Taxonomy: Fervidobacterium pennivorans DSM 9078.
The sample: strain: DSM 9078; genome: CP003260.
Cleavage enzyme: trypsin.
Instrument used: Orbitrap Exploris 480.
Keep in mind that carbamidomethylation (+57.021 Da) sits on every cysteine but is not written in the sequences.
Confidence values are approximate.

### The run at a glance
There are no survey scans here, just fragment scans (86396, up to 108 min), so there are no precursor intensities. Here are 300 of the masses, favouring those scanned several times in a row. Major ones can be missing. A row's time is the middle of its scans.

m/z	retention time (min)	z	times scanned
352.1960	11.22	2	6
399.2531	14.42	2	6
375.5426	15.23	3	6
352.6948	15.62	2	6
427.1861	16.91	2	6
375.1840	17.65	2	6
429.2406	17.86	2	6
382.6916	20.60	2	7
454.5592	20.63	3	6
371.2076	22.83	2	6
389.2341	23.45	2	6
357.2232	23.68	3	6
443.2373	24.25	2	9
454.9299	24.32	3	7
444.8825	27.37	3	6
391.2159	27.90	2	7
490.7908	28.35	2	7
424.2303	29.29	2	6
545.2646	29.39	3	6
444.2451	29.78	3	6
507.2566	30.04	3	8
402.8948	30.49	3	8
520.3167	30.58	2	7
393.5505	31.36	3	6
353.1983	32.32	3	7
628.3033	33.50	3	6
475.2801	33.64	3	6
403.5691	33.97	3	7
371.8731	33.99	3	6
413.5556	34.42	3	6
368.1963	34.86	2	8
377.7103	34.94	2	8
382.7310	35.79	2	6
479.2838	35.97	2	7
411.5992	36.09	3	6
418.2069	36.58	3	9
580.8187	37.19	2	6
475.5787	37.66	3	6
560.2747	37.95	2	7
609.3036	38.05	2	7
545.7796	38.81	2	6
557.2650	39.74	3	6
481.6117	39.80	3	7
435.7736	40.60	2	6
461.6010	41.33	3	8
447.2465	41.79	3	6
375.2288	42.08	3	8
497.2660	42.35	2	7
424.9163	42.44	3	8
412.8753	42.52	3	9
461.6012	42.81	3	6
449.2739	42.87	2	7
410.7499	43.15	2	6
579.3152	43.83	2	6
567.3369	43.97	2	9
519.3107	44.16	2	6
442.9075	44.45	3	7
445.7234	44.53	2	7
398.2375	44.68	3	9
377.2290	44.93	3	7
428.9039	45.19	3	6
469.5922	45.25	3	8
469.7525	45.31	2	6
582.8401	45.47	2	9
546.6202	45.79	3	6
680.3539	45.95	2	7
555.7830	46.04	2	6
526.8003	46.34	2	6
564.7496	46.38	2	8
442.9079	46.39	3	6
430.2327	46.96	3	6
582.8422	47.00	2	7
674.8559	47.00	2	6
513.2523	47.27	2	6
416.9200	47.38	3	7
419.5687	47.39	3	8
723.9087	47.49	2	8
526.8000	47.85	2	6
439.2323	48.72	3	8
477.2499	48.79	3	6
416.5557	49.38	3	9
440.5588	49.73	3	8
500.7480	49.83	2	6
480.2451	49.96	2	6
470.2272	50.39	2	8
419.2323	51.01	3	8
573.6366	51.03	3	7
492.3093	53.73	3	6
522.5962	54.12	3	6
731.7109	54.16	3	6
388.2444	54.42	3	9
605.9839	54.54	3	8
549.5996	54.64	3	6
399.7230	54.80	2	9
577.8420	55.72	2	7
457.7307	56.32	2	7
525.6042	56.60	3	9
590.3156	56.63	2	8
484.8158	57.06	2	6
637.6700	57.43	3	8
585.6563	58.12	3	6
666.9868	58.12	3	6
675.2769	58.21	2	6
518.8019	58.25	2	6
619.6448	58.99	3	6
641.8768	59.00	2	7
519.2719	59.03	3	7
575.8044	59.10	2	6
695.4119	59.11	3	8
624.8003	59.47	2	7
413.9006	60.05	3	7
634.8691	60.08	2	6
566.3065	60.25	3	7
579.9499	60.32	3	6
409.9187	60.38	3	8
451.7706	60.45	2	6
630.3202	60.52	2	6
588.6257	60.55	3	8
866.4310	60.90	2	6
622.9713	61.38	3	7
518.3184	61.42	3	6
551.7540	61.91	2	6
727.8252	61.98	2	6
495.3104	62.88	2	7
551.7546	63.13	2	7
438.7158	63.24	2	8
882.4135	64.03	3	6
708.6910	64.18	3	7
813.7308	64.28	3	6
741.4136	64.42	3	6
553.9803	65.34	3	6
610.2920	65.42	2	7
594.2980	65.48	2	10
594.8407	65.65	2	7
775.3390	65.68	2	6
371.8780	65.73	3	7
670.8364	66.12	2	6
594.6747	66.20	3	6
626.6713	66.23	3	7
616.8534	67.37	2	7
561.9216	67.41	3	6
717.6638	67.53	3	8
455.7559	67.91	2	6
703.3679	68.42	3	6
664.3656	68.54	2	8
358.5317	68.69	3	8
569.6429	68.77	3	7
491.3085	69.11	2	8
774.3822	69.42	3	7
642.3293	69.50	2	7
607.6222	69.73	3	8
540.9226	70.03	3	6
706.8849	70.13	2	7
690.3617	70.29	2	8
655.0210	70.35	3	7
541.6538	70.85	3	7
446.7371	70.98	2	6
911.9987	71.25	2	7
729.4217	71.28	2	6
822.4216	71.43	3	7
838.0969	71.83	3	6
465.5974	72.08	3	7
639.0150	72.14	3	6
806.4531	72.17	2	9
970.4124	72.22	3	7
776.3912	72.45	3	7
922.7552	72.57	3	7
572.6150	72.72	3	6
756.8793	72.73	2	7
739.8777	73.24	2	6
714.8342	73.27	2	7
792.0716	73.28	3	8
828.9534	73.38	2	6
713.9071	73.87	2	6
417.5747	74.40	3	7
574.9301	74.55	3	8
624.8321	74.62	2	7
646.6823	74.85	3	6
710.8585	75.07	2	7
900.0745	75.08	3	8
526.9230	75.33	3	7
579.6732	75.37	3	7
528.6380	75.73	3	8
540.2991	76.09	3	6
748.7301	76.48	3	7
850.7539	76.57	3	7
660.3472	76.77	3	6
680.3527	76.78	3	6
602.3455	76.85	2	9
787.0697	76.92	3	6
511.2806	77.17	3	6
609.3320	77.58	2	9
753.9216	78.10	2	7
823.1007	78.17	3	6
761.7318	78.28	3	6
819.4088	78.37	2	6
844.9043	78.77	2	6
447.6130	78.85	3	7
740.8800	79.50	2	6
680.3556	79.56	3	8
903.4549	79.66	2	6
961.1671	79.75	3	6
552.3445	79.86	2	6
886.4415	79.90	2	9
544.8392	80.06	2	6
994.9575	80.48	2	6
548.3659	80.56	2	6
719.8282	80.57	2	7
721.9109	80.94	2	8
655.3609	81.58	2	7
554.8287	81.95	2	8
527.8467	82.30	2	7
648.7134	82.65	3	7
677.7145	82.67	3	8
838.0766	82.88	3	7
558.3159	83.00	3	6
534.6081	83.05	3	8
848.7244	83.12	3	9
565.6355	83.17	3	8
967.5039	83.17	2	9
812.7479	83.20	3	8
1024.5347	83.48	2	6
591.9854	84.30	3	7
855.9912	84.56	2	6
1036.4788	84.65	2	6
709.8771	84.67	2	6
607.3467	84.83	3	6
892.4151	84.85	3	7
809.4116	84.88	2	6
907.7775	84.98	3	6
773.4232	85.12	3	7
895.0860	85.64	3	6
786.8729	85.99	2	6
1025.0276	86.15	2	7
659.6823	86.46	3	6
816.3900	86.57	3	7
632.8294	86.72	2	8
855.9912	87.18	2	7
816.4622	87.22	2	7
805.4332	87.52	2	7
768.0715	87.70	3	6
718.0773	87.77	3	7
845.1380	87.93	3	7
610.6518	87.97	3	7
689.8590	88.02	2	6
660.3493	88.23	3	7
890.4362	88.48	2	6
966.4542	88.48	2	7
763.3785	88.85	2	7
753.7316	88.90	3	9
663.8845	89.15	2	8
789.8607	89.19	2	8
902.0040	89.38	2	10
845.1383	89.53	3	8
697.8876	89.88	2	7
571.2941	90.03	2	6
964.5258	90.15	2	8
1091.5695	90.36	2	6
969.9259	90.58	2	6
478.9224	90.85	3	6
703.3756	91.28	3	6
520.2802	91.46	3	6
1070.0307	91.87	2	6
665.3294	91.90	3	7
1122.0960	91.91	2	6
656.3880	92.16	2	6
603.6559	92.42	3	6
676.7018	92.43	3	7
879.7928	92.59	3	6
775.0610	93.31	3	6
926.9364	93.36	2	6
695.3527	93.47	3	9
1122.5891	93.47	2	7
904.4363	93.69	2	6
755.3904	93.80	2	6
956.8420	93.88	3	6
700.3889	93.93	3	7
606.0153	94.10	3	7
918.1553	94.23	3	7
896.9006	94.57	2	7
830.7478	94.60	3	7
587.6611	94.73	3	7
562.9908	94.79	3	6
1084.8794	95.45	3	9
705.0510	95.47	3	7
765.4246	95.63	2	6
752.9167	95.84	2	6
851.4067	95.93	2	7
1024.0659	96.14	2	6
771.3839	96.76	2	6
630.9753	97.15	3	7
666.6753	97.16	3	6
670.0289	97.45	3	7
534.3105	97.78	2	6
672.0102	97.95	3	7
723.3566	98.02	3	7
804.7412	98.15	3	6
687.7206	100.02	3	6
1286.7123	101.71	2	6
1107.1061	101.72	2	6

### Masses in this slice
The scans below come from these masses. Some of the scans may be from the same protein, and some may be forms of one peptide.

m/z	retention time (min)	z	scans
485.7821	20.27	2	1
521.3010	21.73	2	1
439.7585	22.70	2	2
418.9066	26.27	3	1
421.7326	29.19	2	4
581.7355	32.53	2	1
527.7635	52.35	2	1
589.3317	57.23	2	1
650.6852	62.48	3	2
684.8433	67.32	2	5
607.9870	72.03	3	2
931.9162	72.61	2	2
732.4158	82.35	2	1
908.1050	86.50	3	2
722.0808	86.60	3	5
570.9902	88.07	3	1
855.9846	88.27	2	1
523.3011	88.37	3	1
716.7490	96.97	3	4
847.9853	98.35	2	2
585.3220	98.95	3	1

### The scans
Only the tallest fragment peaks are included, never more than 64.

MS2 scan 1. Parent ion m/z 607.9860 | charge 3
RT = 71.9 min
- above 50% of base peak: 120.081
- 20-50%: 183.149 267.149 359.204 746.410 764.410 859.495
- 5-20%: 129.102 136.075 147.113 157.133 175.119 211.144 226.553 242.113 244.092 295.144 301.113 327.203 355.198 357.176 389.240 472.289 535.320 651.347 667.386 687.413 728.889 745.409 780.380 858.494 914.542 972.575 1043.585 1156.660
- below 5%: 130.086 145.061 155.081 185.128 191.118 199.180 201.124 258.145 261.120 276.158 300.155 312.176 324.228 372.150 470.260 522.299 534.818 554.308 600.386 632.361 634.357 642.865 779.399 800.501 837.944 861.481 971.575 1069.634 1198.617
Assigned peaks: 175.12 is y1 | 359.20 is y3 | 472.29 is y4 | 600.39 is y5 | 687.41 is y6 | 800.50 is y7 | 914.54 is y8 | 1043.59 is y9 | 522.30 is y9^2+ | 1156.66 is y10 | 642.87 is y11^2+ | 728.89 is y13^2+ | 764.41 is y14^2+ | 837.94 is y15^2+ | 295.14 is b2 | 634.36 is y11-NH3^2+ | 267.15 is a2 | 183.15 is int. LP-CO | 201.12 is int. LS | 211.14 is int. LP | 244.09 is int. DQ | 301.11 is int. GDQ | 357.18 is int. DQL | 372.15 is int. AGDQ | 470.26 is int. LENL | 120.08 is imm(F)
Rank 1: FFAGDQLENLSKLPSR - 99%
Source protein: Large ribosomal subunit protein uL10 (rplJ, H9UF11)
Apparently also in the isolation window: SGPLINEILEK [z=2] - 145.06 is b2 | 147.11 is y1 | 242.11 is b3 | 276.16 is y2 | 355.20 is b4 | 389.24 is y3 | 745.41 is y6 | 858.49 is y7 | 971.58 is y8

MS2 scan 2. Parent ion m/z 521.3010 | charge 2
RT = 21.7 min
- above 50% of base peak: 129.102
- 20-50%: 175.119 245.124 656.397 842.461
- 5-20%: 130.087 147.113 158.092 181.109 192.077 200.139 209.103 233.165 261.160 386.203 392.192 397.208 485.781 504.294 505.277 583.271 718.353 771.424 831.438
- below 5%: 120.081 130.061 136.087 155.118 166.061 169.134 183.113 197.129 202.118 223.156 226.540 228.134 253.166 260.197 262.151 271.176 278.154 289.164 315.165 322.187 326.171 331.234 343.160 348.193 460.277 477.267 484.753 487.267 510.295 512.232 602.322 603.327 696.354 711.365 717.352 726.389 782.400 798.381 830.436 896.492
Assigned peaks: 147.11 is y1 | 260.20 is y2 | 331.23 is y3 | 460.28 is y4 | 656.40 is y6 | 771.42 is y7 | 842.46 is y8 | 485.78 is y9^2+ | 200.14 is b2 | 271.18 is b3 | 386.20 is b4 | 711.37 is b7 | 782.40 is b8 | 129.10 is y1-H2O | 130.09 is y1-NH3 | 477.27 is y9-NH3^2+ | 183.11 is b2-NH3 | 253.17 is b3-H2O | 315.17 is int. KAD | 326.17 is int. PVE | 397.21 is int. PVEA | 510.30 is int. PVEAI
Rank 1: AKADPVEAIK - 99%
Source protein: Large ribosomal subunit protein uL10 (rplJ, H9UF11)

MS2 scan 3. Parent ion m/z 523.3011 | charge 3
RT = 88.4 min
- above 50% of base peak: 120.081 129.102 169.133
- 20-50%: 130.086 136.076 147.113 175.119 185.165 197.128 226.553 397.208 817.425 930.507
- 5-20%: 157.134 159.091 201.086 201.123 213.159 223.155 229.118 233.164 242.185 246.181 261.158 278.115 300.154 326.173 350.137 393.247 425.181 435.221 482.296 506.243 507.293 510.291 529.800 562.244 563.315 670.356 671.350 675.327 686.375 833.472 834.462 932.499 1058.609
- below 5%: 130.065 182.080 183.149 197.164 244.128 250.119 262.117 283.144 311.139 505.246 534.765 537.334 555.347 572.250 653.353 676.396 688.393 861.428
Assigned peaks: 147.11 is y1 | 246.18 is y2 | 393.25 is y3 | 507.29 is y4 | 670.36 is y5 | 817.43 is y6 | 930.51 is y7 | 1058.61 is y8 | 529.80 is y8^2+ | 197.13 is b2 | 326.17 is b3 | 397.21 is b4 | 510.29 is b5 | 129.10 is y1-H2O | 130.09 is y1-NH3 | 653.35 is b11-NH3^2+ | 169.13 is a2 | 482.30 is a5 | 201.09 is int. EA | 201.12 is int. VE-CO | 229.12 is int. VE | 233.16 is int. IF-CO | 242.19 is int. IK | 250.12 is int. YN-CO | 261.16 is int. IF | 262.12 is int. NF | 278.12 is int. YN | 283.14 is int. FY-CO | 300.15 is int. VEA | 311.14 is int. FY | 425.18 is int. FYN | 572.25 is int. FYNF | 120.08 is imm(F) | 136.08 is imm(Y)
Rank 1: PVEAIKIFYNFVK - 99%
Source protein: Large ribosomal subunit protein uL10 (rplJ, H9UF11)

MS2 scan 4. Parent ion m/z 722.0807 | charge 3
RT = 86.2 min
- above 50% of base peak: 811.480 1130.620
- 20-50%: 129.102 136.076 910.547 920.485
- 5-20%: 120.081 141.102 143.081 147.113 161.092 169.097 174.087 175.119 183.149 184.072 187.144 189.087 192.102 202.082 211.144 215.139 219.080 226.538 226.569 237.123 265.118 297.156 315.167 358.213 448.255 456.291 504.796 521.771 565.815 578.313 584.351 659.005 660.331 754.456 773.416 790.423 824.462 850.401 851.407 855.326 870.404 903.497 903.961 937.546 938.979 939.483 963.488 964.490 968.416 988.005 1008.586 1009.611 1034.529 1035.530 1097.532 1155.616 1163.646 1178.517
Assigned peaks: 175.12 is y1 | 456.29 is y4 | 584.35 is y5 | 754.46 is y7 | 811.48 is y8 | 910.55 is y9 | 1009.61 is y10 | 211.14 is b2 | 824.46 is b7 | 937.55 is b8 | 1008.59 is b9 | 504.80 is b9^2+ | 1155.62 is b10 | 578.31 is b10^2+ | 183.15 is a2 | 297.16 is int. QAP
Rank 1: LPSREQLLAM(ox)VVGGIQAPIR - 99%
Source protein: Large ribosomal subunit protein uL10 (rplJ, H9UF11)
Apparently also in the isolation window: NSIPIFIGIDEAR [z=2] - 202.08 is b2 | 315.17 is b3 | 660.33 is y6 | 773.42 is y7 | 920.49 is y8 | 1130.62 is y10

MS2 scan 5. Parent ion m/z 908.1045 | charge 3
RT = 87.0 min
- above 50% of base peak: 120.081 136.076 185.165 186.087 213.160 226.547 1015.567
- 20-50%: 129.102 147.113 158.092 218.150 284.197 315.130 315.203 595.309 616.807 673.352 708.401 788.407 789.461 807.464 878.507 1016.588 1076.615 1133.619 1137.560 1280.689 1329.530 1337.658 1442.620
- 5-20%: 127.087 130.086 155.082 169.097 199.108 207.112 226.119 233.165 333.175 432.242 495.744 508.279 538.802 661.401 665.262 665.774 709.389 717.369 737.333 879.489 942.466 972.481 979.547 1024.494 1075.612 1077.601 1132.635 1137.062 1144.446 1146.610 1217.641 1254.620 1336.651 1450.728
Assigned peaks: 147.11 is y1 | 218.15 is y2 | 333.18 is y3 | 432.24 is y4 | 595.31 is y5 | 708.40 is y6 | 807.46 is y7 | 878.51 is y8 | 979.55 is y9 | 538.80 is y10^2+ | 1133.62 is y11 | 1280.69 is y12 | 186.09 is b2 | 315.13 is b3 | 1144.45 is b10 | 1329.53 is b12 | 665.26 is b12^2+ | 1442.62 is b13 | 129.10 is y1-H2O | 130.09 is y1-NH3 | 158.09 is a2 | 127.09 is int. GP-CO | 155.08 is int. GP | 185.17 is int. VL-CO | 199.11 is int. PT | 213.16 is int. VL | 284.20 is int. AVL | 120.08 is imm(F) | 136.08 is imm(Y)
Rank 1: NAEYDLEGHDNALFGPTAVLYVN(deam)AK - 99%
Source protein: Large ribosomal subunit protein uL10 (rplJ, H9UF11)

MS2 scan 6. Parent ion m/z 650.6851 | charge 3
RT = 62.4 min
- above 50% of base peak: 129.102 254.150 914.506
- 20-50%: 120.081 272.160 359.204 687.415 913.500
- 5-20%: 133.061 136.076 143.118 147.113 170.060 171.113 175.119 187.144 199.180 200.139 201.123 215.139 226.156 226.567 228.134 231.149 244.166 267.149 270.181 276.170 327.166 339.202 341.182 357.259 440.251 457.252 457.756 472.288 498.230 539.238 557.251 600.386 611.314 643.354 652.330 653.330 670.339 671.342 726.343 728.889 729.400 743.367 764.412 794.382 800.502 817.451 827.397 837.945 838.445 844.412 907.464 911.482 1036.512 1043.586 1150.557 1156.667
Against scan 1, the neutral mass is about 128.10 Da heavier. Shared peaks include that scan's y5, y6, y7, y9, y10, y13^2+, y14^2+ and y15^2+.
Assigned peaks: 175.12 is y1 | 359.20 is y3 | 472.29 is y4 | 600.39 is y5 | 687.42 is y6 | 800.50 is y7 | 1043.59 is y9 | 1156.67 is y10 | 728.89 is y13^2+ | 764.41 is y14^2+ | 837.95 is y15^2+ | 911.48 is y16^2+ | 276.17 is b2 | 794.38 is b7 | 907.46 is b8 | 1036.51 is b9 | 1150.56 is b10 | 228.13 is y4-NH3^2+ | 267.15 is b5-H2O^2+ | 120.08 is imm(F) | 838.45 is y15^2+ isotope
Rank 1: KFFAGDQLENLSKLPSR - 99%
Source protein: Large ribosomal subunit protein uL10 (rplJ, H9UF11)

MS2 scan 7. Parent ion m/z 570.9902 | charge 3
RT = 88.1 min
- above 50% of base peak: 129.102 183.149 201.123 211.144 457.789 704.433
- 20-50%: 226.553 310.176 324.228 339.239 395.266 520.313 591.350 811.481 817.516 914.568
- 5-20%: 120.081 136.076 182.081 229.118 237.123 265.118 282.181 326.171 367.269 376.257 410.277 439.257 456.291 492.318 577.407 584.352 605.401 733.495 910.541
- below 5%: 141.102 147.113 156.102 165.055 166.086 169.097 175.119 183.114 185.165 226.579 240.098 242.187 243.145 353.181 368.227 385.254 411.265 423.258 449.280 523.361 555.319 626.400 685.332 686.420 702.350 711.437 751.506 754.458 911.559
Against scan 4, the neutral mass is about 453.27 Da lighter. Recurring here: that scan's y1, y4, y5, y7, y8 and y9. Moved by the same mass: scan 4's b9 to 555.32 (b5 here), b10 to 702.35 (b6 here).
Assigned peaks: 175.12 is y1 | 385.25 is y3 | 456.29 is y4 | 584.35 is y5 | 754.46 is y7 | 811.48 is y8 | 910.54 is y9 | 555.32 is b5 | 702.35 is b6 | 368.23 is y3-NH3 | 240.10 is b2-H2O | 353.18 is b3-H2O | 685.33 is b6-NH3
Rank 1: EQLLAM(ox)VVGGIQAPIR - 90%
Source protein: Large ribosomal subunit protein uL10 (rplJ, H9UF11)
Apparently also in the isolation window: DLPIIAPIKY [z=2] - 182.08 is y1 | 229.12 is b2 | 310.18 is y2 | 326.17 is b3 | 423.26 is y3 | 439.26 is b4 | 520.31 is y4 | 591.35 is y5 | 704.43 is y6 | 817.52 is y7 | 914.57 is y8

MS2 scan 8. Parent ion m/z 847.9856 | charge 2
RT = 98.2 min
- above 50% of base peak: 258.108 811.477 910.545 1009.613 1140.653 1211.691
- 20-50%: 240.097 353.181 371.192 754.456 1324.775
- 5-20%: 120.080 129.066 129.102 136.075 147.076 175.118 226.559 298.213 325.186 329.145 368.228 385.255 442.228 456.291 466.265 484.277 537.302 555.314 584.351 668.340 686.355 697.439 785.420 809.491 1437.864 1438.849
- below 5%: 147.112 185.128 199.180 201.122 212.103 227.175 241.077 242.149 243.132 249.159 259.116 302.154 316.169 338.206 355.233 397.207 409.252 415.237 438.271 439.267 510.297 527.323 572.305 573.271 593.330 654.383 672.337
Relative to scan 7, the neutral mass is about 15.99 Da lighter. Recurring here: that scan's b5, y1, y3, y4, y5, y7, y8 and y9. Shifted by that mass: that scan's b6 to 686.36.
Assigned peaks: 175.12 is y1 | 385.26 is y3 | 456.29 is y4 | 584.35 is y5 | 697.44 is y6 | 754.46 is y7 | 811.48 is y8 | 910.55 is y9 | 1009.61 is y10 | 1140.65 is y11 | 1211.69 is y12 | 1324.78 is y13 | 1437.86 is y14 | 258.11 is b2 | 371.19 is b3 | 484.28 is b4 | 555.31 is b5 | 686.36 is b6 | 785.42 is b7 | 368.23 is y3-NH3 | 439.27 is y4-NH3 | 654.38 is y13-NH3^2+ | 240.10 is b2-H2O | 353.18 is b3-H2O | 466.27 is b4-H2O | 537.30 is b5-H2O | 668.34 is b6-H2O | 185.13 is int. LA | 199.18 is int. LL-CO | 227.18 is int. LL | 242.15 is int. QL | 298.21 is int. LLA | 302.15 is int. AMV | 316.17 is int. LAM | 355.23 is int. QLL | 415.24 is int. LAMV
Rank 1: EQLLAMVVGGIQAPIR - 99%
Source protein: Large ribosomal subunit protein uL10 (rplJ, H9UF11)

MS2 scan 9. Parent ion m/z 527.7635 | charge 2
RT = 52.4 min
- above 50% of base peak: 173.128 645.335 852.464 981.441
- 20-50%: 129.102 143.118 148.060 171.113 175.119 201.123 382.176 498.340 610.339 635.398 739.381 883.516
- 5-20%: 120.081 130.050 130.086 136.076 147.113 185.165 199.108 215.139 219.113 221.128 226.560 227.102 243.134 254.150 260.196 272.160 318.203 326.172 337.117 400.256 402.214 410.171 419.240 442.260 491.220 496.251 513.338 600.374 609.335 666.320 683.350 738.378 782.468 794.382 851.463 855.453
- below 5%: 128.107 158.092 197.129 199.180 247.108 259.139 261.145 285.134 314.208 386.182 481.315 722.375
Relative to scan 6, the neutral mass is about 895.52 Da lighter. Recurring here: that scan's b7. Moved by the same mass: that scan's y9 to 148.06 (y1 here), y10 to 261.15 (y2 here).
Assigned peaks: 148.06 is y1 | 261.15 is y2 | 666.32 is b6 | 794.38 is b7 | 130.05 is y1-H2O | 243.13 is y2-H2O | 259.14 is b2-NH3 | 120.08 is imm(F)
Rank 1: KFFAGDQLE - 60%
Source protein: Large ribosomal subunit protein uL10 (rplJ, H9UF11), if the peptide is right

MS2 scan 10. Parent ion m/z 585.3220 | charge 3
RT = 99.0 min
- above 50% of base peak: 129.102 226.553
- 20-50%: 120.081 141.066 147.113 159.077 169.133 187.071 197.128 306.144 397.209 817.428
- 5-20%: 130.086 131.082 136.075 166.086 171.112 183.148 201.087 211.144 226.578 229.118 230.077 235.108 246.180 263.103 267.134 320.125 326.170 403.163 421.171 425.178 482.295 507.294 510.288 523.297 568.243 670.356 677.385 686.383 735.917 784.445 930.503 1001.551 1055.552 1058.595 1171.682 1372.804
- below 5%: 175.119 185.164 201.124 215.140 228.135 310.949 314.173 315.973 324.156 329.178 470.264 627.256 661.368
Compared with scan 3, the neutral mass is about 186.06 Da heavier. Shared peaks include that scan's y1, y2, y4, y5, y6, y7 and y8.
Assigned peaks: 147.11 is y1 | 246.18 is y2 | 197.13 is y3^2+ | 507.29 is y4 | 670.36 is y5 | 817.43 is y6 | 930.50 is y7 | 1058.60 is y8 | 1171.68 is y9 | 686.38 is y11^2+ | 735.92 is y12^2+ | 784.45 is y13^2+ | 523.30 is y13^3+ | 187.07 is b2 | 129.10 is y1-H2O | 130.09 is y1-NH3 | 677.39 is y11-H2O^2+ | 159.08 is a2 | 326.17 is int. PVE | 397.21 is int. PVEA | 425.18 is int. FYN | 510.29 is int. PVEAI | 120.08 is imm(F) | 136.08 is imm(Y)
Rank 1: ADPVEAIKIFYNFVK - 99%
Source protein: Large ribosomal subunit protein uL10 (rplJ, H9UF11)

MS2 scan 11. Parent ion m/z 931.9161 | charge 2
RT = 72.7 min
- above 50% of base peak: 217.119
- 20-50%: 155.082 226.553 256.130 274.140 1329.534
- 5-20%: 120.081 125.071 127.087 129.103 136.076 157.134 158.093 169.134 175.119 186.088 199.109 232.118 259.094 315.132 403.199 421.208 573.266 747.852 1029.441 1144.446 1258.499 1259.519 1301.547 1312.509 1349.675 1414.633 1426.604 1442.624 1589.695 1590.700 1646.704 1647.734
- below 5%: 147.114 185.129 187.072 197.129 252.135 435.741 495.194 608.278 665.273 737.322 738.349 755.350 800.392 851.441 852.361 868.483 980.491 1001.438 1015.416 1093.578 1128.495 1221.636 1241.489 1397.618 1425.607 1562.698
Relative to scan 5, the neutral mass is about 859.47 Da lighter. Shared peaks include that scan's b2, b3, b10, b12, b12^2+ and b13. Shifted by that mass: that scan's y11 to 274.14 (y3 here), y12 to 421.21 (y4 here).
Assigned peaks: 217.12 is y2 | 274.14 is y3 | 421.21 is y4 | 186.09 is b2 | 315.13 is b3 | 1029.44 is b9 | 1144.45 is b10 | 1258.50 is b11 | 1329.53 is b12 | 665.27 is b12^2+ | 1442.62 is b13 | 1589.70 is b14 | 1646.70 is b15 | 199.11 is y2-H2O | 256.13 is y3-H2O | 403.20 is y4-H2O | 1312.51 is b12-NH3 | 1425.61 is b13-NH3 | 158.09 is a2 | 1001.44 is a9 | 1301.55 is a12 | 1414.63 is a13 | 127.09 is int. GP-CO | 155.08 is int. GP | 157.13 is int. AL-CO | 185.13 is int. AL | 187.07 is int. EG | 120.08 is imm(F) | 136.08 is imm(Y) | 1426.60 is b13-NH3 isotope | 1590.70 is b14 isotope
Rank 1: NAEYDLEGHDNALFGPT - 99%
Source protein: Large ribosomal subunit protein uL10 (rplJ, H9UF11)

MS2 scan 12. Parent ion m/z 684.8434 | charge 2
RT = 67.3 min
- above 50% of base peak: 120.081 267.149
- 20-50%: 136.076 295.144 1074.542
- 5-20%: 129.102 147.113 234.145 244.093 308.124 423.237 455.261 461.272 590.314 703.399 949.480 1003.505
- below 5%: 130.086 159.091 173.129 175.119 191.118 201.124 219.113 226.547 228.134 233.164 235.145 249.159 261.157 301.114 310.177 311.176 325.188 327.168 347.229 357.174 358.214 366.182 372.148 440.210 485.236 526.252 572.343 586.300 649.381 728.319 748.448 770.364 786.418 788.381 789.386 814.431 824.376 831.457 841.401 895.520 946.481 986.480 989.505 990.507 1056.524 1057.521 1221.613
Compared with scan 1, the neutral mass is about 453.26 Da lighter. Shared peaks include that scan's b2. Moved by the same mass: scan 1's y6 to 234.15 (y2 here), y7 to 347.23 (y3 here), y8 to 461.27 (y4 here), y9 to 590.31 (y5 here), y10 to 703.40 (y6 here).
Assigned peaks: 147.11 is y1 | 234.15 is y2 | 347.23 is y3 | 461.27 is y4 | 590.31 is y5 | 703.40 is y6 | 831.46 is y7 | 946.48 is y8 | 1003.51 is y9 | 1074.54 is y10 | 1221.61 is y11 | 295.14 is b2 | 366.18 is b3 | 129.10 is y1-H2O | 130.09 is y1-NH3 | 814.43 is y7-NH3 | 986.48 is y9-NH3 | 1056.52 is y10-H2O | 1057.52 is y10-NH3 | 267.15 is a2 | 173.13 is int. LS-CO | 191.12 is int. FA-CO | 201.12 is int. LS | 219.11 is int. FA | 228.13 is int. NL | 244.09 is int. DQ | 301.11 is int. GDQ | 485.24 is int. QLEN | 120.08 is imm(F)
Rank 1: FFAGDQLENLSK - 99%
Source protein: Large ribosomal subunit protein uL10 (rplJ, H9UF11)

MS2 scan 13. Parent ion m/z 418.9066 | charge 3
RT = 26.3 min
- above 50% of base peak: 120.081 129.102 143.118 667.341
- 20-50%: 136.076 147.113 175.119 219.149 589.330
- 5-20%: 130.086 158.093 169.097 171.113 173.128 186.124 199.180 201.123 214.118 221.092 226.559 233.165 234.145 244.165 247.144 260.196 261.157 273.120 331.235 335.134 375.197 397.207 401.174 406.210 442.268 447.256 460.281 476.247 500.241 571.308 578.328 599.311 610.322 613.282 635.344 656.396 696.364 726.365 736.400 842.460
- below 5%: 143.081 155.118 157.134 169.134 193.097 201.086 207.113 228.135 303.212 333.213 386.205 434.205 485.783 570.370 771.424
Compared with scan 2, the neutral mass is about 213.11 Da heavier. Shared peaks include that scan's y1, y2, y3, y4, y6, y7, y8 and y9^2+. Shifted by that mass: that scan's b4 to 599.31 (b6 here).
Assigned peaks: 147.11 is y1 | 260.20 is y2 | 331.24 is y3 | 460.28 is y4 | 656.40 is y6 | 771.42 is y7 | 842.46 is y8 | 485.78 is y9^2+ | 578.33 is y11^2+ | 214.12 is b2 | 599.31 is b6 | 696.36 is b7 | 129.10 is y1-H2O | 130.09 is y1-NH3 | 442.27 is y4-H2O | 186.12 is a2
Rank 1: VNAKADPVEAIK - 99%
Source protein: Large ribosomal subunit protein uL10 (rplJ, H9UF11)

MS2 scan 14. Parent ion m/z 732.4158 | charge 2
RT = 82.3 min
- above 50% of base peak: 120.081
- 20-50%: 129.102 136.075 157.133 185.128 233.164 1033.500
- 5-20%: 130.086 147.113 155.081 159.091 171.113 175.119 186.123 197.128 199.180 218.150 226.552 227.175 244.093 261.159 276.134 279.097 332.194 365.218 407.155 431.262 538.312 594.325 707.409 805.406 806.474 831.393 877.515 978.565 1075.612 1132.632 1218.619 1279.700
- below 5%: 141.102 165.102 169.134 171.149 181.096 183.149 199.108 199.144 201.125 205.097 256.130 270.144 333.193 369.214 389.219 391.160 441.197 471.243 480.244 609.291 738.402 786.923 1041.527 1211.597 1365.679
Assigned peaks: 147.11 is y1 | 218.15 is y2 | 431.26 is y4 | 594.33 is y5 | 707.41 is y6 | 806.47 is y7 | 877.52 is y8 | 978.57 is y9 | 1075.61 is y10 | 538.31 is y10^2+ | 1279.70 is y12 | 185.13 is b2 | 332.19 is b3 | 389.22 is b4 | 1132.63 is b11 | 129.10 is y1-H2O | 130.09 is y1-NH3 | 201.13 is y2-NH3 | 157.13 is a2 | 155.08 is int. GP | 171.11 is int. AV | 181.10 is int. PT-H2O | 199.11 is int. PT | 205.10 is int. FG | 233.16 is int. LF-CO | 256.13 is int. GPT | 261.16 is int. LF | 270.14 is int. PTA | 369.21 is int. PTAV | 120.08 is imm(F) | 136.08 is imm(Y)
Rank 1: ALFGPTAVLYVNAK - 99%
Source protein: Large ribosomal subunit protein uL10 (rplJ, H9UF11)

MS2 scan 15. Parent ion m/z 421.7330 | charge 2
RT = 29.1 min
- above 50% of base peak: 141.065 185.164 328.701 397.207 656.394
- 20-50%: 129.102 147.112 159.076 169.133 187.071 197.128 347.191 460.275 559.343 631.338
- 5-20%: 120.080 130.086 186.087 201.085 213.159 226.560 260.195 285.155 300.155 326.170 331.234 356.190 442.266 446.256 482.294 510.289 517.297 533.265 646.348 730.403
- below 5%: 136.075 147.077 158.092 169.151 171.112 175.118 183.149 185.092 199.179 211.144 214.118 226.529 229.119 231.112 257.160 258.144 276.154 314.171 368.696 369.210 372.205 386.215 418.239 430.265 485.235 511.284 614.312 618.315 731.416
Relative to scan 2, the neutral mass is about 199.14 Da lighter. The peaks in common include that scan's y1, y2, y3, y4 and y6. Moved by the same mass, divided by the ion's charge: scan 2's b4 to 187.07 (b2 here), y9^2+ to 386.22 (y7^2+ here).
Assigned peaks: 147.11 is y1 | 260.20 is y2 | 331.23 is y3 | 460.28 is y4 | 559.34 is y5 | 656.39 is y6 | 328.70 is y6^2+ | 386.22 is y7^2+ | 187.07 is b2 | 129.10 is y1-H2O | 130.09 is y1-NH3 | 442.27 is y4-H2O | 159.08 is a2 | 169.13 is int. PV-CO | 197.13 is int. PV | 201.09 is int. EA | 229.12 is int. VE | 300.16 is int. VEA | 314.17 is int. EAI | 326.17 is int. PVE | 397.21 is int. PVEA | 510.29 is int. PVEAI
Rank 1: ADPVEAIK - 99%
Source protein: Large ribosomal subunit protein uL10 (rplJ, H9UF11)

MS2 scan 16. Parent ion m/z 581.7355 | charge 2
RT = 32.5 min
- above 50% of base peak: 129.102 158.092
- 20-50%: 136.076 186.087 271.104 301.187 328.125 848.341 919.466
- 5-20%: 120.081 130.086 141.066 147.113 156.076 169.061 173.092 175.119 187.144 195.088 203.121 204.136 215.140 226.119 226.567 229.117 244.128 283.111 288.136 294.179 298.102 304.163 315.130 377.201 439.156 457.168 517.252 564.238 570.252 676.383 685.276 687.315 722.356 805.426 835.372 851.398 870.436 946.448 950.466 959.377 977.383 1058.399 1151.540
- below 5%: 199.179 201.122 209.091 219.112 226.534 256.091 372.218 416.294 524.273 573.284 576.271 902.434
Assigned peaks: 271.10 is y2 | 328.13 is y3 | 457.17 is y4 | 570.25 is y5 | 685.28 is y6 | 848.34 is y7 | 977.38 is y8 | 186.09 is b2 | 315.13 is b3 | 439.16 is y4-H2O | 959.38 is y8-H2O | 169.06 is b2-NH3 | 298.10 is b3-NH3 | 158.09 is a2 | 136.08 is imm(Y)
Rank 1: NAEYDLEGHD - 99%
Source protein: Large ribosomal subunit protein uL10 (rplJ, H9UF11)

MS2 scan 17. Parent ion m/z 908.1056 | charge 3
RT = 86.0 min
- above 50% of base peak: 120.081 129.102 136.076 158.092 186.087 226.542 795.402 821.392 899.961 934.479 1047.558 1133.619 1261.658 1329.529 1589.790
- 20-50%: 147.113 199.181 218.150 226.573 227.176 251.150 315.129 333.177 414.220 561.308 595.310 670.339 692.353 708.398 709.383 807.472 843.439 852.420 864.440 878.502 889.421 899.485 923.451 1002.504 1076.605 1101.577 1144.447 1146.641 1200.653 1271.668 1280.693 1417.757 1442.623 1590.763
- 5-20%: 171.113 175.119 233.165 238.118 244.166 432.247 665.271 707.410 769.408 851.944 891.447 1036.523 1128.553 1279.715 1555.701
Same precursor as scan 5. The peaks in common include scan 5's y3, y4, y5, y6, y7, y8, y11 and y12.
Assigned peaks: 147.11 is y1 | 218.15 is y2 | 333.18 is y3 | 432.25 is y4 | 595.31 is y5 | 708.40 is y6 | 807.47 is y7 | 878.50 is y8 | 1076.61 is y10 | 1133.62 is y11 | 1280.69 is y12 | 186.09 is b2 | 315.13 is b3 | 1144.45 is b10 | 1329.53 is b12 | 665.27 is b12^2+ | 1442.62 is b13 | 129.10 is y1-H2O | 158.09 is a2 | 120.08 is imm(F) | 136.08 is imm(Y)
Rank 1: NAEYDLEGHDNALFGPTAVLYVN(deam)AK - 99%
Source protein: Large ribosomal subunit protein uL10 (rplJ, H9UF11)

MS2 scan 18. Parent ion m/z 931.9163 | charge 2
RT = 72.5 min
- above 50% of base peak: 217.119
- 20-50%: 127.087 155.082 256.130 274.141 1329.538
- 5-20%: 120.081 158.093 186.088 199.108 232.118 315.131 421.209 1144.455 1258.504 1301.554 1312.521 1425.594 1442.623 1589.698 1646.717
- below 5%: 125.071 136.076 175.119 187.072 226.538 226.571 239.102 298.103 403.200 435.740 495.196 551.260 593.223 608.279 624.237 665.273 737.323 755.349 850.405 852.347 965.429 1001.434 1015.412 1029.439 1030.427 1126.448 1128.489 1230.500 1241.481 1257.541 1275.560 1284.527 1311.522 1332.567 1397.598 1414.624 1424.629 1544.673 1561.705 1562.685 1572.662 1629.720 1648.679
The same precursor as scan 11 and at about the same time. Recurring here: scan 11's b12, b12^2+, b13, b14, b15, y2, y3 and y4.
Assigned peaks: 217.12 is y2 | 274.14 is y3 | 421.21 is y4 | 186.09 is b2 | 315.13 is b3 | 593.22 is b5 | 1029.44 is b9 | 1144.46 is b10 | 1258.50 is b11 | 1329.54 is b12 | 665.27 is b12^2+ | 1442.62 is b13 | 1589.70 is b14 | 1646.72 is b15 | 199.11 is y2-H2O | 256.13 is y3-H2O | 403.20 is y4-H2O | 298.10 is b3-NH3 | 1126.45 is b10-H2O | 1241.48 is b11-NH3 | 1311.52 is b12-H2O | 1312.52 is b12-NH3 | 1425.59 is b13-NH3 | 1572.66 is b14-NH3 | 158.09 is a2 | 1001.43 is a9 | 1230.50 is a11 | 1414.62 is a13 | 1561.71 is a14 | 127.09 is int. GP-CO | 155.08 is int. GP | 187.07 is int. EG | 120.08 is imm(F) | 136.08 is imm(Y)
Rank 1: NAEYDLEGHDNALFGPT - 99%
Source protein: Large ribosomal subunit protein uL10 (rplJ, H9UF11)

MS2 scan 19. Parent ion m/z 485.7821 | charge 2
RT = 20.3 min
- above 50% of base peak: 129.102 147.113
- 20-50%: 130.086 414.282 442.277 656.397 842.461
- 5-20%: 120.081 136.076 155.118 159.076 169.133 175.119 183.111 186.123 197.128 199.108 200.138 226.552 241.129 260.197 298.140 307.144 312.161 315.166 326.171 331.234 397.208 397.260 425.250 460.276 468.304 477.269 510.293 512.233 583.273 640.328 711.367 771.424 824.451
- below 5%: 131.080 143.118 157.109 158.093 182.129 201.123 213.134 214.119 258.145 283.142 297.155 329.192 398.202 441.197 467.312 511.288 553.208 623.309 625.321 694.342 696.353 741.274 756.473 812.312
Relative to scan 2, this peptide measures about 71.04 Da lighter. Recurring here: scan 2's y1, y2, y3, y4, y6, y7 and y8. Moved by the same mass: scan 2's b3 to 200.14 (b2 here), b4 to 315.17 (b3 here), b7 to 640.33 (b6 here), b8 to 711.37 (b7 here).
Assigned peaks: 147.11 is y1 | 260.20 is y2 | 331.23 is y3 | 460.28 is y4 | 656.40 is y6 | 771.42 is y7 | 842.46 is y8 | 200.14 is b2 | 315.17 is b3 | 511.29 is b5 | 640.33 is b6 | 711.37 is b7 | 824.45 is b8 | 129.10 is y1-H2O | 130.09 is y1-NH3 | 182.13 is b2-H2O | 183.11 is b2-NH3 | 297.16 is b3-H2O | 298.14 is b3-NH3 | 623.31 is b6-NH3 | 694.34 is b7-NH3 | 477.27 is prec-NH3^2+ | 169.13 is int. PV-CO | 197.13 is int. PV | 326.17 is int. PVE | 397.21 is int. PVEA | 441.20 is int. DPVE | 510.29 is int. PVEAI
Rank 1: KADPVEAIK - 99%
Source protein: Large ribosomal subunit protein uL10 (rplJ, H9UF11)

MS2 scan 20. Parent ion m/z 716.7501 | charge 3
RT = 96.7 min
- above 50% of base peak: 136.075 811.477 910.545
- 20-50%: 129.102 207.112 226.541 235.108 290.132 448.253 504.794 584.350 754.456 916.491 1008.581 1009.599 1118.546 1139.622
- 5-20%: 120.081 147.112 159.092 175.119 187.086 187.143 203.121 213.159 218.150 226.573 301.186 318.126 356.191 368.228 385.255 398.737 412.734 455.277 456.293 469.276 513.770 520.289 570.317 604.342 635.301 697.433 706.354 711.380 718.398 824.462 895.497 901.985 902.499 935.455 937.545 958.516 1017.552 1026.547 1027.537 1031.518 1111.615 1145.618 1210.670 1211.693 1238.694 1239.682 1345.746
Against scan 4, the neutral mass is about 15.99 Da lighter. Recurring here: scan 4's b9, b9^2+, y1, y4, y5, y7, y8 and y9. Moved by the same mass, divided by the ion's charge: that scan's b10 to 1139.62, b10^2+ to 570.32.
Assigned peaks: 175.12 is y1 | 385.26 is y3 | 456.29 is y4 | 584.35 is y5 | 697.43 is y6 | 754.46 is y7 | 811.48 is y8 | 910.55 is y9 | 1211.69 is y12 | 711.38 is b6 | 356.19 is b6^2+ | 824.46 is b7 | 412.73 is b7^2+ | 937.55 is b8 | 469.28 is b8^2+ | 1008.58 is b9 | 504.79 is b9^2+ | 1139.62 is b10 | 570.32 is b10^2+ | 1238.69 is b11 | 368.23 is y3-NH3
Rank 1: LPSREQLLAMVVGGIQAPIR - 99%
Source protein: Large ribosomal subunit protein uL10 (rplJ, H9UF11)

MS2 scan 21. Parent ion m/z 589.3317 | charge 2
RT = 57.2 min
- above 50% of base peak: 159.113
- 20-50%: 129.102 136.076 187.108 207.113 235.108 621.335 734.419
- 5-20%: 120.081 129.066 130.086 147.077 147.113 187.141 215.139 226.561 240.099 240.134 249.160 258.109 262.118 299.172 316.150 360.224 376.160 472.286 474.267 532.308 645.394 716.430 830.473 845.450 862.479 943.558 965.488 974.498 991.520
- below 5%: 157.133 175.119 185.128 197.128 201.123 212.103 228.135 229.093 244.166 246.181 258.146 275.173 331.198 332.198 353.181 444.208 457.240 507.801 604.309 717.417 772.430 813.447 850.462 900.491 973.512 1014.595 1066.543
Assigned peaks: 147.11 is y1 | 275.17 is y2 | 532.31 is y4 | 645.39 is y5 | 716.43 is y6 | 830.47 is y7 | 943.56 is y8 | 472.29 is y8^2+ | 1014.60 is y9 | 507.80 is y9^2+ | 235.11 is b2 | 129.10 is y1-H2O | 130.09 is y1-NH3 | 258.15 is y2-NH3 | 813.45 is y7-NH3 | 207.11 is a2 | 299.17 is int. ALN | 136.08 is imm(Y)
Rank 1: YALNAIKEQK - 99%
Source protein: Large ribosomal subunit protein uL10 (rplJ, H9UF11)

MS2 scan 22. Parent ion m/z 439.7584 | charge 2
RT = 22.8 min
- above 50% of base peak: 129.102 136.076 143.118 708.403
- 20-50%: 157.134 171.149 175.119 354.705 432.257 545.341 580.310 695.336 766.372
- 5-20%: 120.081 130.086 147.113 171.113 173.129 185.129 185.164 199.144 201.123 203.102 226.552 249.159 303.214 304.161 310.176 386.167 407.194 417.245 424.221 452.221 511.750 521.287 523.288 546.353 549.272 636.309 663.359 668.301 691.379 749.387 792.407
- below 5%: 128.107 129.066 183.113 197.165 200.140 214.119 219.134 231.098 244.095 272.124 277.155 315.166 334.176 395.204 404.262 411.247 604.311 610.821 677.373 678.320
Assigned peaks: 147.11 is y1 | 303.21 is y2 | 432.26 is y3 | 545.34 is y4 | 708.40 is y5 | 354.71 is y5^2+ | 411.25 is y6^2+ | 171.11 is b2 | 334.18 is b3 | 129.10 is y1-H2O | 130.09 is y1-NH3 | 691.38 is y5-NH3 | 143.12 is a2 | 249.16 is int. LY-CO | 277.16 is int. LY | 136.08 is imm(Y)
Rank 1: GLYLERK - 99%
Source protein: Large ribosomal subunit protein uL10 (rplJ, H9UF11)

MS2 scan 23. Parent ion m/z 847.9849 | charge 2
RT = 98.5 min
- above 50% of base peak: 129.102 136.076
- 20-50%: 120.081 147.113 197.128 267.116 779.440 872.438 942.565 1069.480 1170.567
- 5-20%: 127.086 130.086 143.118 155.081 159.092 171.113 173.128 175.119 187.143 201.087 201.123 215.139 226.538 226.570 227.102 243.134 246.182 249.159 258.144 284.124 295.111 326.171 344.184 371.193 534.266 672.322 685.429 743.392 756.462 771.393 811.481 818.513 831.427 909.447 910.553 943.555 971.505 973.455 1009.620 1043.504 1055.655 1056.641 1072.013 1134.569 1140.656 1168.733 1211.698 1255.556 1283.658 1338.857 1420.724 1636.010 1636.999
The same precursor as scan 8 and at about the same time. The peaks in common include that scan's b3, y1, y8, y9, y10, y11 and y12.
Assigned peaks: 175.12 is y1 | 811.48 is y8 | 910.55 is y9 | 1009.62 is y10 | 1140.66 is y11 | 1211.70 is y12 | 371.19 is b3
Rank 1: EQLLAMVVGGIQAPIR - 90%
Source protein: Large ribosomal subunit protein uL10 (rplJ, H9UF11)

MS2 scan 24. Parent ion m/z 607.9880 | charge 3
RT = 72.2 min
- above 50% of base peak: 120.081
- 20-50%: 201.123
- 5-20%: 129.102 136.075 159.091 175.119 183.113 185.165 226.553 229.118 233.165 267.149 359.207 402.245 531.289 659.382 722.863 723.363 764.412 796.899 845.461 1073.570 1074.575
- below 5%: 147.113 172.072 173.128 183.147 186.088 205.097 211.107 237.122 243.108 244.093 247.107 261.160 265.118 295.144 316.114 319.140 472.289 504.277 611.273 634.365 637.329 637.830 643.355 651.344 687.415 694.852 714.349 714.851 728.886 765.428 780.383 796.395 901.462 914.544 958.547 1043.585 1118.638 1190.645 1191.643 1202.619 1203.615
The same precursor as scan 1 and at about the same time. Shared peaks include that scan's y1, y3, y4, y6, y8, y9, y13^2+ and y14^2+.
Assigned peaks: 175.12 is y1 | 359.21 is y3 | 472.29 is y4 | 687.42 is y6 | 914.54 is y8 | 1043.59 is y9 | 728.89 is y13^2+ | 764.41 is y14^2+ | 295.14 is b2 | 267.15 is a2 | 244.09 is int. AGD | 120.08 is imm(F)
Rank 1: FFAGDQLENLSKLPSR - 99%
Source protein: Large ribosomal subunit protein uL10 (rplJ, H9UF11)
Apparently also in the isolation window: EVFGNAEDIWKEGGIR [z=3] - 229.12 is b2 | 402.25 is y4 | 531.29 is y5 | 659.38 is y6 | 845.46 is y7 | 958.55 is y8 | 1073.57 is y9 | 1202.62 is y10

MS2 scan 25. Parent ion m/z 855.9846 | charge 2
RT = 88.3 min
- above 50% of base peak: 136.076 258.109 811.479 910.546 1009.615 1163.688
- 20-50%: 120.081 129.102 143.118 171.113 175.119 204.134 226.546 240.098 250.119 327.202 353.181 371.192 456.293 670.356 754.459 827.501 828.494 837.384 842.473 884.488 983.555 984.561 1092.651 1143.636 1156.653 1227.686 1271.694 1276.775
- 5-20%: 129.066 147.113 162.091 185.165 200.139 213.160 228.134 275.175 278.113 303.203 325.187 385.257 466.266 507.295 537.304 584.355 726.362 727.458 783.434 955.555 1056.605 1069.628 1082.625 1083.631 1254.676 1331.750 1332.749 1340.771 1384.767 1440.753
Same neutral mass as scan 7, at another charge and at about the same time. Recurring here: scan 7's y1, y3, y4, y5, y7, y8 and y9.
Assigned peaks: 175.12 is y1 | 385.26 is y3 | 456.29 is y4 | 584.36 is y5 | 754.46 is y7 | 811.48 is y8 | 910.55 is y9 | 1009.62 is y10 | 1156.65 is y11 | 1227.69 is y12 | 1340.77 is y13 | 258.11 is b2 | 371.19 is b3 | 1092.65 is y11-CH4SO | 1163.69 is y12-CH4SO | 1276.78 is y13-CH4SO | 240.10 is b2-H2O | 353.18 is b3-H2O | 466.27 is b4-H2O | 537.30 is b5-H2O | 228.13 is int. GGI
Rank 1: EQLLAM(ox)VVGGIQAPIR - 99%
Source protein: Large ribosomal subunit protein uL10 (rplJ, H9UF11)
Apparently also in the isolation window: VLNIQSTIDTGLPAIR [z=2] - 213.16 is b2 | 327.20 is b3 | 842.47 is y8 | 955.56 is y9 | 1056.61 is y10 | 1143.64 is y11 | 1271.69 is y12

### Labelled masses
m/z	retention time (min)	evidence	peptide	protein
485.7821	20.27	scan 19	KADPVEAIK	rplJ
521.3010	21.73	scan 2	AKADPVEAIK	rplJ
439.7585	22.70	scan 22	GLYLERK	rplJ
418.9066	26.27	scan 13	VNAKADPVEAIK	rplJ
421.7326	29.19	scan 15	ADPVEAIK	rplJ
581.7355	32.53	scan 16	NAEYDLEGHD	rplJ
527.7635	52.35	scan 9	KFFAGDQLE (uncertain)	rplJ, if the peptide is right
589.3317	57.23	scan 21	YALNAIKEQK	rplJ
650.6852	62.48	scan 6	KFFAGDQLENLSKLPSR	rplJ
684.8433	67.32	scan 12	FFAGDQLENLSK	rplJ
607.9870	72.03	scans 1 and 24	FFAGDQLENLSKLPSR	rplJ
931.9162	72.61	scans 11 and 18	NAEYDLEGHDNALFGPT	rplJ
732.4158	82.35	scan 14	ALFGPTAVLYVNAK	rplJ
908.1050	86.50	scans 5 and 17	NAEYDLEGHDNALFGPTAVLYVN(deam)AK	rplJ
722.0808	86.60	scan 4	LPSREQLLAM(ox)VVGGIQAPIR	rplJ
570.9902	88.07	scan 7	EQLLAM(ox)VVGGIQAPIR	rplJ
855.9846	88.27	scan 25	EQLLAM(ox)VVGGIQAPIR	rplJ
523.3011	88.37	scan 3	PVEAIKIFYNFVK	rplJ
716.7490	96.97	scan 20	LPSREQLLAMVVGGIQAPIR	rplJ
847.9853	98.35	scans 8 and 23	EQLLAMVVGGIQAPIR	rplJ
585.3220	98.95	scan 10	ADPVEAIKIFYNFVK	rplJ

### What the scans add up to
- Scans 1, 2, 3, 4, 5, 6, 7, 8, 10, 11, 12, 13, 14, 15, 16, 17, 18, 19, 20, 21, 22, 23, 24 and 25: 17 peptides of Large ribosomal subunit protein uL10 (rplJ, H9UF11). These scans cover residues 68-107, 117-155 and 170-179 of its 182 residues. Scan 9 may belong here too.